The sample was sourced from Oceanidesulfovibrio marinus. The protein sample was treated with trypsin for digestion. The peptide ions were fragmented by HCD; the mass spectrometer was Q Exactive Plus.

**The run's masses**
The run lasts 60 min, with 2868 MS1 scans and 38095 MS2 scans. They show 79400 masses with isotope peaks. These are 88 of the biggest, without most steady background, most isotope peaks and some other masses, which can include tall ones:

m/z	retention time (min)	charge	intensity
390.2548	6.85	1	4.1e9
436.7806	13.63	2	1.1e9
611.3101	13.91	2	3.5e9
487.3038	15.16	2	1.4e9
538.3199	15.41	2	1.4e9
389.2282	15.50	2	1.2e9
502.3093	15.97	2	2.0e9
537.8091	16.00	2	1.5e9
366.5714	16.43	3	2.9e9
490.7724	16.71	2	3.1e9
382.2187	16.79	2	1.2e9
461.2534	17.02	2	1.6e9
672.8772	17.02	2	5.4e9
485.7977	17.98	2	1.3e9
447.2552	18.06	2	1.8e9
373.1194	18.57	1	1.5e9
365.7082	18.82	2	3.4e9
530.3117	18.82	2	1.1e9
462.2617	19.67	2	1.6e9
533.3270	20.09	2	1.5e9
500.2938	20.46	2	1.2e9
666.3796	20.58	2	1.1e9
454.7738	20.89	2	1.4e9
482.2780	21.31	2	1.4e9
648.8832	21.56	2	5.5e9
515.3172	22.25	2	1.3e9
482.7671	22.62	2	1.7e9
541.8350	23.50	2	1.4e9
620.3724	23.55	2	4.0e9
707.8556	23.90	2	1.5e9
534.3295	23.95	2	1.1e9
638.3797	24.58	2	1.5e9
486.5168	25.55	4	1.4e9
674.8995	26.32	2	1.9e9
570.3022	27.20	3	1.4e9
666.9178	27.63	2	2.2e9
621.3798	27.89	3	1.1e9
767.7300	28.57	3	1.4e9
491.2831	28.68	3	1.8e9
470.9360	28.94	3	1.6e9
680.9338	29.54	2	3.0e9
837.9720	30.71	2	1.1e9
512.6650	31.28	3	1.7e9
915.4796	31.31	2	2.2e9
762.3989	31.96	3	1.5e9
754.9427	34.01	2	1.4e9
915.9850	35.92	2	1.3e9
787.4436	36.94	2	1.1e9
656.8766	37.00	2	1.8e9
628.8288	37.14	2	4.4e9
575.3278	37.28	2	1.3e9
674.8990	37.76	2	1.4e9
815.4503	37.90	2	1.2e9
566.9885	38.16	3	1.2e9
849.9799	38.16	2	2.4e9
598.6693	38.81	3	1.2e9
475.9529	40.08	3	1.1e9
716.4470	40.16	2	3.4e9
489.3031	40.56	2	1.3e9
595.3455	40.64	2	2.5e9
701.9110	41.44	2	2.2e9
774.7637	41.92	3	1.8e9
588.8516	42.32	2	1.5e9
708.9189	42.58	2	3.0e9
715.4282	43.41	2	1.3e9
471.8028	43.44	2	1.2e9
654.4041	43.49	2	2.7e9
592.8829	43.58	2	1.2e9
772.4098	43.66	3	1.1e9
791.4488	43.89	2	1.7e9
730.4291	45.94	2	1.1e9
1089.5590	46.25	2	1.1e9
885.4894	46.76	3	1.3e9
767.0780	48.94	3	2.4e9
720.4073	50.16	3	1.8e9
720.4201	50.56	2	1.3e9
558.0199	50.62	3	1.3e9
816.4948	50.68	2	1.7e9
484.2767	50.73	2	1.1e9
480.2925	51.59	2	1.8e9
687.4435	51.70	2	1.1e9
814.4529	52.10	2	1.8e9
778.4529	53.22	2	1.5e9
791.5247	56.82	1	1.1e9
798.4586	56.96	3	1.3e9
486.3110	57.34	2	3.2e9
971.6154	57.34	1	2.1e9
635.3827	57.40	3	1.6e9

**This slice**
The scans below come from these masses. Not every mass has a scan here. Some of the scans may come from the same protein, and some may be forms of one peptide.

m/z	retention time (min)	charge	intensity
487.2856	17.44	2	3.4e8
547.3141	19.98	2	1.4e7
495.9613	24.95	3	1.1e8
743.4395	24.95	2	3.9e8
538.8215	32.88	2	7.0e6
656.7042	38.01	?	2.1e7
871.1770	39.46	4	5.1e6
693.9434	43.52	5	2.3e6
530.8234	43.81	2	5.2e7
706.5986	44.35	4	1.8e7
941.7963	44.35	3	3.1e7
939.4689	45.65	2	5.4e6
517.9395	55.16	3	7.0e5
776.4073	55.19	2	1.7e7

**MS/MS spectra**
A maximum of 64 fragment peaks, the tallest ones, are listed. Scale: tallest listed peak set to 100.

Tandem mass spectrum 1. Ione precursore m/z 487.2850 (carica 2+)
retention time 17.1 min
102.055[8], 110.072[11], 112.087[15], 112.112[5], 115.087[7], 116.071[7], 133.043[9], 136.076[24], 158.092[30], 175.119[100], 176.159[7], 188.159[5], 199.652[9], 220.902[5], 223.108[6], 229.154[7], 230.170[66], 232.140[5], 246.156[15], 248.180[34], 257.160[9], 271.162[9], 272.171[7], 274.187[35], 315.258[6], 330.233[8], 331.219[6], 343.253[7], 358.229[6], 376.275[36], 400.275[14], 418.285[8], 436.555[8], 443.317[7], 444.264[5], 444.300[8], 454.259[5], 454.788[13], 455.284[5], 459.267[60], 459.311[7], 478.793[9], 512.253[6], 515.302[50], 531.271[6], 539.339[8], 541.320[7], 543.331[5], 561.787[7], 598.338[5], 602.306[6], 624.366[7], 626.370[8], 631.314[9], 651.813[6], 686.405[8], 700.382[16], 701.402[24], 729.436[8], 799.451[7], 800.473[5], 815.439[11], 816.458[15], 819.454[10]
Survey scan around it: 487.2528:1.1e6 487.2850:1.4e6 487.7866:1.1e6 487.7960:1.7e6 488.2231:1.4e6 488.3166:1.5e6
Best candidate: (+229.16)-LGN(+0.98)AGGVR, probability 95%
From: DUF4115 domain-containing protein (E8L03_04280, A0ABX6NC64)
Assignments:
m/z 112.09: Imm-R-NH3
m/z 158.09: y1-NH3
m/z 175.12: y1
m/z 230.17: intact tag
m/z 257.16: y2-NH3
m/z 274.19: y2
m/z 315.26: a1
m/z 343.25: b1
m/z 400.28: b2
m/z 459.27: y5
m/z 515.30: b3
m/z 631.31: y7
m/z 700.38: b6
m/z 799.45: b7

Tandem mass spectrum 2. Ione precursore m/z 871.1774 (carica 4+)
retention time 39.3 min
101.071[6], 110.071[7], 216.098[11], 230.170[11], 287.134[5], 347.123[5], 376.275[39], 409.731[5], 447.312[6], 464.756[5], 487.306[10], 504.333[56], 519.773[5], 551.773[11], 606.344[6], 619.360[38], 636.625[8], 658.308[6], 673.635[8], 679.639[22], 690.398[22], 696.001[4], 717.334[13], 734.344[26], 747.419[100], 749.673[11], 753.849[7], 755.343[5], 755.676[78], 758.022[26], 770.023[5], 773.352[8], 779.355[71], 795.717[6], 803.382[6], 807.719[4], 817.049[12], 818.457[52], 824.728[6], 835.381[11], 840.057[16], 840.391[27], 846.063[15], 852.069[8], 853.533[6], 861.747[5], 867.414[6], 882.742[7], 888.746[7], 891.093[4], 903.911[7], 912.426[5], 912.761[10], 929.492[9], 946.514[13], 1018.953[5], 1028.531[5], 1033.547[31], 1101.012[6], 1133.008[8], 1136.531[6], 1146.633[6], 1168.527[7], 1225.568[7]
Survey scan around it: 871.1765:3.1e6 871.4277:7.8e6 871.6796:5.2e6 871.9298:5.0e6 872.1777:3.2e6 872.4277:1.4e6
Best candidate: (+229.16)-M(+15.99)EPLRDDM(+15.99)WAYHTELDALSQAGADQK(+229.16), probability 99%
From: Periplasmic heavy metal sensor (E8L03_14765, A0ABX6NHL0)
Assignments:
m/z 101.07: Imm-Q
m/z 110.07: Imm-H
m/z 216.10: int. SQ
m/z 230.17: intact tag
m/z 287.13: int. SQA
m/z 376.28: y1
m/z 409.73: y6^2+
m/z 464.76: y7-H2O^2+
m/z 487.31: y2-NH3
m/z 504.33: y2
m/z 551.77: b7^2+
m/z 619.36: y3
m/z 636.63: b13^3+
m/z 679.64: b14^3+
m/z 690.40: y4
m/z 717.33: b15^3+
m/z 747.42: y5
m/z 753.85: b10^2+
m/z 755.68: b16^3+
m/z 779.36: b17^3+
m/z 817.05: b18^3+
m/z 818.46: y6
m/z 835.38: b11^2+
m/z 846.06: b19^3+
m/z 888.75: b20^3+
m/z 903.91: b12^2+
m/z 912.43: b21^3+
m/z 912.76: b21^3+ isotope
m/z 929.49: y7-NH3
m/z 946.51: y7
m/z 1018.95: b14^2+
m/z 1033.55: y8
m/z 1133.01: b16^2+
m/z 1146.63: y9
m/z 1168.53: b17^2+

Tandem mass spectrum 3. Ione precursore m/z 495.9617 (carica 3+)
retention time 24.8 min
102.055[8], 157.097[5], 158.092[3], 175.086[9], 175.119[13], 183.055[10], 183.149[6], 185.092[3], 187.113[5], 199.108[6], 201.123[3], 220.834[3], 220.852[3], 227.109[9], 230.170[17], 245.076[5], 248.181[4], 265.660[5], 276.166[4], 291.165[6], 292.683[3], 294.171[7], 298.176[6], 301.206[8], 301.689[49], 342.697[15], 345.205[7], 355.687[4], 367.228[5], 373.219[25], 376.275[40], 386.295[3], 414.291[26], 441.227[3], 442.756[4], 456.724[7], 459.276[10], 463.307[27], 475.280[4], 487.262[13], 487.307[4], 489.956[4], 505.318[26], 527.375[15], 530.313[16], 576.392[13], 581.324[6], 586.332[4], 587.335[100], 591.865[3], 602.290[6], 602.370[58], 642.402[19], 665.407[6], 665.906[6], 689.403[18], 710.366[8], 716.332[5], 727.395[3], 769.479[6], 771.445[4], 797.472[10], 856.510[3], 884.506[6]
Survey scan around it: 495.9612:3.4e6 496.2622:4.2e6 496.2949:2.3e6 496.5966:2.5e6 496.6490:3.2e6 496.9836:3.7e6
Best candidate: (+229.16)-GTAAGPLSPEK(+229.16), probability 99%
From: Periplasmic heavy metal sensor (E8L03_14765, A0ABX6NHL0)
Assignments:
m/z 102.06: Imm-E
m/z 157.10: int. SP-CO
m/z 185.09: int. SP
m/z 201.12: int. LS
m/z 230.17: intact tag
m/z 292.68: y3-H2O^2+
m/z 298.18: int. PLS
m/z 301.69: y3^2+
m/z 345.21: y4^2+
m/z 376.28: y1
m/z 459.28: b3
m/z 487.31: y2-H2O
m/z 489.96: precursor-H2O^3+
m/z 505.32: y2
m/z 530.31: b4
m/z 587.34: b5
m/z 602.37: y3
m/z 689.40: y4
m/z 769.48: a7
m/z 797.47: b7
m/z 856.51: a8
m/z 884.51: b8
Likely also present: (+229.16)-ALLDENDNPTR (3+), giving y1 175.12, y2 276.17, y3 373.22, b2 414.29, y4 487.26, b3 527.38, y5 602.29, b4 642.40, y6 716.33, b5 771.45

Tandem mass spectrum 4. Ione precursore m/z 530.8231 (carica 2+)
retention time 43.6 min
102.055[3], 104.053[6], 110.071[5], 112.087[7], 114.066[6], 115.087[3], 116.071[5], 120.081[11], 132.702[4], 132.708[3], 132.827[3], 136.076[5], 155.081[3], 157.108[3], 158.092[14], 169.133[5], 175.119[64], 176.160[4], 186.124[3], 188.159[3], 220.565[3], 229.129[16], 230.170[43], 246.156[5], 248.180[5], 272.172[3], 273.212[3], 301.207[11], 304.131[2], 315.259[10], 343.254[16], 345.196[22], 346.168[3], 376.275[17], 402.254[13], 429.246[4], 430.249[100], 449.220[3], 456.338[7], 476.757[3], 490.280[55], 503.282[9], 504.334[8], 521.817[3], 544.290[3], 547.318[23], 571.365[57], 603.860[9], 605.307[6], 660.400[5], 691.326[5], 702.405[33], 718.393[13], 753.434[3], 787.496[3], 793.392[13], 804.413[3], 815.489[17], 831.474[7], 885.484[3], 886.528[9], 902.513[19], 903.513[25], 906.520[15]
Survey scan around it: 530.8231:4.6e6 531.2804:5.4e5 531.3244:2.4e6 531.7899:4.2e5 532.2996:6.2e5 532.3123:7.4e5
Best candidate: (+229.16)-LIDMIAR, probability 99%
From: Adenine DNA glycosylase (mutY, A0ABX6NHL4)
Assignments:
m/z 104.05: Imm-M
m/z 112.09: Imm-R-NH3
m/z 157.11: y1-H2O
m/z 158.09: y1-NH3
m/z 175.12: y1
m/z 229.13: y2-NH3
m/z 230.17: intact tag
m/z 246.16: y2
m/z 315.26: a1
m/z 343.25: b1
m/z 456.34: b2
m/z 490.28: y4
m/z 521.82: precursor-H2O^2+
m/z 571.37: b3
m/z 605.31: y5
m/z 702.41: b4
m/z 718.39: y6
m/z 787.50: a5
m/z 815.49: b5
m/z 886.53: b6

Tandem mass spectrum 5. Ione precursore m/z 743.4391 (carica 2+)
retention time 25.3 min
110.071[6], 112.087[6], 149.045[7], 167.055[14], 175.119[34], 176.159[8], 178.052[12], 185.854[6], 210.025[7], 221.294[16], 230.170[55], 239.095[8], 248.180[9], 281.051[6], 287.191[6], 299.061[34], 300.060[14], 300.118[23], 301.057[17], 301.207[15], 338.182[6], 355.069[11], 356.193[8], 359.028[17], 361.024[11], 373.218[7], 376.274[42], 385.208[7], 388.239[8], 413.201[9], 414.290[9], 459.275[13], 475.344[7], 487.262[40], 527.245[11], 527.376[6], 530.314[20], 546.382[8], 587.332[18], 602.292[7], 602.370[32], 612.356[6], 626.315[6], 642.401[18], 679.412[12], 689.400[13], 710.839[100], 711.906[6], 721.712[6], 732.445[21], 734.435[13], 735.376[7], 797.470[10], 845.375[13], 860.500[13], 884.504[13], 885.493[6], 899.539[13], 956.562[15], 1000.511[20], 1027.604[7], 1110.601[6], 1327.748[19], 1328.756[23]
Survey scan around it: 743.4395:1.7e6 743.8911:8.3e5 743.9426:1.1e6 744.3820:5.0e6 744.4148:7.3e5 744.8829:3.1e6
The same neutral mass as scan 3, at another charge. Shared peaks include that scan's b3, b4, b5, b7, b8, y1, y3 and y4.
Best candidate: (+229.16)-GTAAGPLSPEK(+229.16), probability 99%
From: Periplasmic heavy metal sensor (E8L03_14765, A0ABX6NHL0)
Assignments:
m/z 230.17: intact tag
m/z 287.19: b1
m/z 376.27: y1
m/z 388.24: b2
m/z 459.28: b3
m/z 530.31: b4
m/z 587.33: b5
m/z 602.37: y3
m/z 689.40: y4
m/z 734.44: precursor-H2O^2+
m/z 797.47: b7
m/z 884.50: b8
m/z 899.54: y6
m/z 956.56: y7
m/z 1027.60: y8
m/z 1110.60: b10
Likely also present: (+229.16)-ALLDENDNPTR (2+), giving y1 175.12, y3 373.22, b2 414.29, y4 487.26, b3 527.38, y5 602.29, b4 642.40, y7 845.38, b7 1000.51

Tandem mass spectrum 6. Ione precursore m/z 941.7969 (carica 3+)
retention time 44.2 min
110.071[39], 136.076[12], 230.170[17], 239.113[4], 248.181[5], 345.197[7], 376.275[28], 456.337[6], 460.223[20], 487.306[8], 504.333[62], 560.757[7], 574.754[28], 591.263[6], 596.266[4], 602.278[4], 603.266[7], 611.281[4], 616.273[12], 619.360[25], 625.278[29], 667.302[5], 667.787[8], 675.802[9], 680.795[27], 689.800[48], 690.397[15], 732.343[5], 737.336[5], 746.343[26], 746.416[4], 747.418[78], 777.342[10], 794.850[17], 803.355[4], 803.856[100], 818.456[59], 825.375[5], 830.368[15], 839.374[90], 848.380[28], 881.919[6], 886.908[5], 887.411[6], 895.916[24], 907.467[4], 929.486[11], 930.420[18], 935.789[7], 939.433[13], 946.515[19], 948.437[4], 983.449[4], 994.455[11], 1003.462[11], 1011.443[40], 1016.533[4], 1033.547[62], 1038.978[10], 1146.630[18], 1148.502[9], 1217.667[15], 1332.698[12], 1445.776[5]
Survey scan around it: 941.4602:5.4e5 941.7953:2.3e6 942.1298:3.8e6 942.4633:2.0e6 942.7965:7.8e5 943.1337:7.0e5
Against scan 2, this peptide measures about 658.31 Da lighter. Shared peaks include scan 2's y2, y3, y4, y5, y6, y7, y8 and y9. Moved by the same mass, divided by the ion's charge: scan 2's b12^2+ to 574.75 (b7^2+ here), b14^2+ to 689.80 (b9^2+ here), b16^2+ to 803.86 (b11^2+ here), b17^2+ to 839.37 (b12^2+ here).
Best candidate: (+229.16)-DDMWAYHTELDALSQAGADQK(+229.16), probability 99%
From: Periplasmic heavy metal sensor (E8L03_14765, A0ABX6NHL0)
Assignments:
m/z 110.07: Imm-H
m/z 136.08: Imm-Y
m/z 230.17: intact tag
m/z 239.11: int. HT
m/z 345.20: b1
m/z 376.28: y1
m/z 460.22: b2
m/z 487.31: y2-NH3
m/z 504.33: y2
m/z 574.75: b7^2+
m/z 591.26: b3
m/z 616.27: b8-H2O^2+
m/z 619.36: y3
m/z 625.28: b8^2+
m/z 680.80: b9-H2O^2+
m/z 689.80: b9^2+
m/z 690.40: y4
m/z 737.34: b10-H2O^2+
m/z 746.34: b10^2+
m/z 747.42: y5
m/z 777.34: b4
m/z 794.85: b11-H2O^2+
m/z 803.86: b11^2+
m/z 818.46: y6
m/z 830.37: b5-H2O
m/z 839.37: b12^2+
m/z 848.38: b5
m/z 886.91: b13-H2O^2+
m/z 887.41: b13-H2O^2+ isotope
m/z 895.92: b13^2+
m/z 929.49: y7-NH3
m/z 930.42: b14-H2O^2+
m/z 935.79: precursor-H2O^3+
m/z 939.43: b14^2+
m/z 946.52: y7
m/z 983.45: a6
m/z 994.46: b15-H2O^2+
m/z 1003.46: b15^2+
m/z 1011.44: b6
m/z 1033.55: y8
m/z 1038.98: b16^2+
m/z 1146.63: y9
m/z 1148.50: b7
m/z 1217.67: y10
m/z 1332.70: y11
m/z 1445.78: y12

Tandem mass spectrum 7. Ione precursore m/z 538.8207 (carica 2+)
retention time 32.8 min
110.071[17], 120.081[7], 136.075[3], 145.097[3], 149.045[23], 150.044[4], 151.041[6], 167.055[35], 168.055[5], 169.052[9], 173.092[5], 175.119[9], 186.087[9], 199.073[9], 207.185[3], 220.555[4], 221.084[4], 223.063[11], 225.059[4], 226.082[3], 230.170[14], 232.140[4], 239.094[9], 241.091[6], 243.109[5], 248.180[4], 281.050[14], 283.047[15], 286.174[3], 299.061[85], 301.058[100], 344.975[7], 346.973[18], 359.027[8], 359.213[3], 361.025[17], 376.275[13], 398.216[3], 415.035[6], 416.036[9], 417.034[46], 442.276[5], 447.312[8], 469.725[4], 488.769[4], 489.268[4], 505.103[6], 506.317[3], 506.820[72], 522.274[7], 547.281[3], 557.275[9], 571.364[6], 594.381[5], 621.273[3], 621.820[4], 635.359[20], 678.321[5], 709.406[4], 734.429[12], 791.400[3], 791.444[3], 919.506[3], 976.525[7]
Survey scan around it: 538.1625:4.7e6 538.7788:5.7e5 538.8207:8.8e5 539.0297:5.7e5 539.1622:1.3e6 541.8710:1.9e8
Best candidate: (+229.16)-LIDM(+15.99)IAR, probability 85%
From: Adenine DNA glycosylase (mutY, A0ABX6NHL4)
Assignments:
m/z 175.12: y1
m/z 230.17: intact tag
m/z 442.28: y4-CH4SO
m/z 506.82: precursor-CH4SO^2+
m/z 571.36: b3

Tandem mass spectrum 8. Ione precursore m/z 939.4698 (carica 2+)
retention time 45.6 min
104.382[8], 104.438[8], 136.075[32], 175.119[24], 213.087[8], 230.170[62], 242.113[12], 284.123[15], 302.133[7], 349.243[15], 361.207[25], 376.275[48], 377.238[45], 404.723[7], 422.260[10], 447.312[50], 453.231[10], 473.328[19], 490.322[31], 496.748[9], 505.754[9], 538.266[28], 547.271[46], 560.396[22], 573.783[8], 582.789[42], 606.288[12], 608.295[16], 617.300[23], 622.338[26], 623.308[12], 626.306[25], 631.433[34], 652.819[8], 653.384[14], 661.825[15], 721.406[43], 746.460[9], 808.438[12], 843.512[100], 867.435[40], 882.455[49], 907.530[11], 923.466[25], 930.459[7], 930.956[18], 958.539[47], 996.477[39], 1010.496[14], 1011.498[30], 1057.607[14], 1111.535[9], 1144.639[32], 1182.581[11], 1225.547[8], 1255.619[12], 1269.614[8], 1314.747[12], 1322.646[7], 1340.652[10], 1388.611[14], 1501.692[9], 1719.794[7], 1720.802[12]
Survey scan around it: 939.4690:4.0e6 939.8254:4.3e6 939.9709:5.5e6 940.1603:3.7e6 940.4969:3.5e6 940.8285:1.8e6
Best candidate: (+229.16)-FLYNDEPFPTSYR, probability 99%
From: DUF4115 domain-containing protein (E8L03_04280, A0ABX6NC64)
Assignments:
m/z 136.08: Imm-Y
m/z 175.12: y1
m/z 230.17: intact tag
m/z 349.24: a1
m/z 377.24: b1
m/z 490.32: b2
m/z 606.29: y5-NH3
m/z 623.31: y5
m/z 653.38: b3
m/z 867.44: y7
m/z 882.46: b5
m/z 930.46: precursor-H2O^2+
m/z 930.96: precursor-NH3^2+
m/z 996.48: y8
m/z 1011.50: b6
m/z 1225.55: y10
m/z 1255.62: b8
m/z 1388.61: y11
m/z 1501.69: y12
Likely also present: (+229.16)-GATYVSDSTASAYGISVDPDALAK(+229.16) (3+), giving y1 376.28, y2 447.31, y3 560.40, b4 622.34, y4 631.43, b5 721.41, y5 746.46, b6 808.44, y6 843.51, b7 923.47, y7 958.54, b8 1010.50, y8 1057.61, y9 1144.64, b10 1182.58, b11 1269.61, y11 1314.75, b12 1340.65

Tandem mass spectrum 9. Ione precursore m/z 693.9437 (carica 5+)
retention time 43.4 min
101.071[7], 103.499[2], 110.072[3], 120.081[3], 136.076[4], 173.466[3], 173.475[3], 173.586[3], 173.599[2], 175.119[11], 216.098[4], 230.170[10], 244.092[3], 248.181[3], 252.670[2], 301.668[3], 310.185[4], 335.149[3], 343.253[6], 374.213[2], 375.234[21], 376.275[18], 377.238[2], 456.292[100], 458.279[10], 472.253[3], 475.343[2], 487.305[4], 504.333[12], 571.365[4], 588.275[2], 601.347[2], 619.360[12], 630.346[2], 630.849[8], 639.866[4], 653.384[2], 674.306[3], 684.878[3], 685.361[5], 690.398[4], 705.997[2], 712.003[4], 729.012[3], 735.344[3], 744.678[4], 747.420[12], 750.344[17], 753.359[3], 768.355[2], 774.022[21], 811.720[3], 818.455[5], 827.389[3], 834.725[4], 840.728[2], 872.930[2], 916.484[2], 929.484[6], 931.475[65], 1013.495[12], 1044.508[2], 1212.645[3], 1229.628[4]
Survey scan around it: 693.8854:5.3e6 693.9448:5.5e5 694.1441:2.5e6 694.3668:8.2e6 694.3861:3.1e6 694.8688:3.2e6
Against scan 2, this peptide measures about 16.00 Da lighter. Shared peaks include scan 2's y1, y2, y3, y4, y5 and y6. Shifted by that mass, divided by the ion's charge: scan 2's b11^2+ to 827.39, b14^3+ to 674.31, b15^3+ to 712.00, b16^3+ to 750.34, b17^3+ to 774.02.
Best candidate: (+229.16)-M(+15.99)EPLRDDMWAYHTELDALSQAGADQK(+229.16), probability 70% / (+229.16)-MEPLRDDM(+15.99)WAYHTELDALSQAGADQK(+229.16), probability 25%
The fragments leave the site open.
From: Periplasmic heavy metal sensor (E8L03_14765, A0ABX6NHL0)
Assignments under the best match:
m/z 101.07: Imm-Q
m/z 110.07: Imm-H
m/z 136.08: Imm-Y
m/z 230.17: intact tag
m/z 244.09: int. GAD
m/z 252.67: y2^2+
m/z 301.67: y3-NH3^2+
m/z 310.19: y3^2+
m/z 374.21: y5^2+
m/z 376.28: y1
m/z 487.31: y2-NH3
m/z 504.33: y2
m/z 601.35: y3-H2O
m/z 619.36: y3
m/z 674.31: b14^3+
m/z 690.40: y4
m/z 712.00: b15^3+
m/z 747.42: y5
m/z 750.34: b16^3+
m/z 774.02: b17^3+
m/z 811.72: b18^3+
m/z 818.46: y6
m/z 827.39: b11^2+
m/z 840.73: b19^3+
m/z 929.48: y7-NH3
Likely also present: (+229.16)-IDIMNDPLAR (2+), giving y1 175.12, y4 456.29, b2 458.28, b3 571.37, y6 685.36, b6 931.48, y9 1044.51, b9 1212.65

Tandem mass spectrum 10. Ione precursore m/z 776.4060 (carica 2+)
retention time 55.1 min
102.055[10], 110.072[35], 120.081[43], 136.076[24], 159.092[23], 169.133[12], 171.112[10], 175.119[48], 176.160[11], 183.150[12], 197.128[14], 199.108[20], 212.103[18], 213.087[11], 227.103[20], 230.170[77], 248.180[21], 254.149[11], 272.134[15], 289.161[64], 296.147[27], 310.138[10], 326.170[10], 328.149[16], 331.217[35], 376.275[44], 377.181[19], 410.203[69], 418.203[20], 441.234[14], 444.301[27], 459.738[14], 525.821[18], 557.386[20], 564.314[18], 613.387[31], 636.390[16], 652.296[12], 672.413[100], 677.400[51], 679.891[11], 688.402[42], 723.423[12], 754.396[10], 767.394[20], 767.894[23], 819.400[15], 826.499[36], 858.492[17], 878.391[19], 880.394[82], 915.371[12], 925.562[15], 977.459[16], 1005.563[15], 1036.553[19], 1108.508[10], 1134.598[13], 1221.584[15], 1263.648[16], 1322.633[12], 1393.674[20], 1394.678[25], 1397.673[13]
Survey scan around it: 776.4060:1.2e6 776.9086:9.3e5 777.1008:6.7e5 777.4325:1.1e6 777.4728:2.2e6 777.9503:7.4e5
Best candidate: (+229.16)-TLLDWFEENR, probability 99%
From: Adenine DNA glycosylase (mutY, A0ABX6NHL4)
Assignments:
m/z 102.06: Imm-E
m/z 120.08: Imm-F
m/z 159.09: Imm-W
m/z 175.12: y1
m/z 230.17: intact tag
m/z 272.13: y2-NH3
m/z 289.16: y2
m/z 331.22: b1
m/z 418.20: y3
m/z 444.30: b2
m/z 557.39: b3
m/z 672.41: b4
m/z 767.39: precursor-H2O^2+
m/z 767.89: precursor-NH3^2+
m/z 858.49: b5
m/z 880.39: y6
m/z 1005.56: b6
m/z 1108.51: y8
m/z 1134.60: b7
m/z 1221.58: y9
m/z 1263.65: b8

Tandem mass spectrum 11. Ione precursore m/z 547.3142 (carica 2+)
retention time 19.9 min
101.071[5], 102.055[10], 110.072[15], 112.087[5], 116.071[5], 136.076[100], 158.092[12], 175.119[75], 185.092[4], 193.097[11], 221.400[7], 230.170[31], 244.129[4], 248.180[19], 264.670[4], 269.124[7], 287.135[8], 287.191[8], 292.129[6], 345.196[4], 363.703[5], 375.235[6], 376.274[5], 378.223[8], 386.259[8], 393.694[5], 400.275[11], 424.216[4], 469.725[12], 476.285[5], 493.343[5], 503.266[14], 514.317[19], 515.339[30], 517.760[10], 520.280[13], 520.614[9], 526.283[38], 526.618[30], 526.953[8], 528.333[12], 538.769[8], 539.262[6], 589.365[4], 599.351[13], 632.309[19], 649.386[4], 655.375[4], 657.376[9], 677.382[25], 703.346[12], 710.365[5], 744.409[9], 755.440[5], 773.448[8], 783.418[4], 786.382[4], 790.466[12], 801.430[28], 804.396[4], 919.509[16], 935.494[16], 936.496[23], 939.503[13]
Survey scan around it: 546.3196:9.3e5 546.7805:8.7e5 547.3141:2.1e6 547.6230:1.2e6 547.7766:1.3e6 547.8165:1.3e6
Best candidate: (+229.16)-GVQYIER, probability 99%
From: Adenine DNA glycosylase (mutY, A0ABX6NHL4)
Assignments:
m/z 101.07: Imm-Q
m/z 102.06: Imm-E
m/z 112.09: Imm-R-NH3
m/z 136.08: Imm-Y
m/z 158.09: y1-NH3
m/z 175.12: y1
m/z 230.17: intact tag
m/z 287.14: y2-NH3
m/z 287.19: b1
m/z 386.26: b2
m/z 514.32: b3
m/z 649.39: a4
m/z 677.38: b4
m/z 790.47: b5
m/z 919.51: b6

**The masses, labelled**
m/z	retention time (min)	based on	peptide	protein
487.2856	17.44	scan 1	(+229.16)-LGN(+0.98)AGGVR	DUF4115 domain-containing protein (A0ABX6NC64)
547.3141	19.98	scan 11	(+229.16)-GVQYIER	mutY
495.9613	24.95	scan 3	(+229.16)-GTAAGPLSPEK(+229.16)	Periplasmic heavy metal sensor (A0ABX6NHL0)
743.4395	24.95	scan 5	(+229.16)-GTAAGPLSPEK(+229.16)	Periplasmic heavy metal sensor (A0ABX6NHL0)
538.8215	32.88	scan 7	(+229.16)-LIDM(+15.99)IAR	mutY
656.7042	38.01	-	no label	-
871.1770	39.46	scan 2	(+229.16)-M(+15.99)EPLRDDM(+15.99)WAYHTELDALSQAGADQK(+229.16)	Periplasmic heavy metal sensor (A0ABX6NHL0)
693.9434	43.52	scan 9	(+229.16)-M(+15.99)EPLRDDMWAYHTELDALSQAGADQK(+229.16) (site uncertain)	Periplasmic heavy metal sensor (A0ABX6NHL0)
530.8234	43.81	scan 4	(+229.16)-LIDMIAR	mutY
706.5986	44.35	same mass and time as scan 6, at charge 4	(+229.16)-DDMWAYHTELDALSQAGADQK(+229.16)	Periplasmic heavy metal sensor (A0ABX6NHL0)
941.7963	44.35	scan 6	(+229.16)-DDMWAYHTELDALSQAGADQK(+229.16)	Periplasmic heavy metal sensor (A0ABX6NHL0)
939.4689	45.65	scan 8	(+229.16)-FLYNDEPFPTSYR	DUF4115 domain-containing protein (A0ABX6NC64)
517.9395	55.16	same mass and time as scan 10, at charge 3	(+229.16)-TLLDWFEENR	mutY
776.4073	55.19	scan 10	(+229.16)-TLLDWFEENR	mutY

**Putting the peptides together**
- Scans 1 and 8: 2 peptides of DUF4115 domain-containing protein (E8L03_04280, A0ABX6NC64). These scans cover residues 331-351 of its 365 residues.
- Scans 2, 3, 5, 6 and 9: 3 peptides of Periplasmic heavy metal sensor (E8L03_14765, A0ABX6NHL0). These scans cover residues 42-52 and 67-92 of its 195 residues.
- Scans 4, 7, 10 and 11: 3 peptides of Adenine DNA glycosylase (mutY, A0ABX6NHL4). These scans cover residues 10-19, 48-54 and 352-358 of its 366 residues.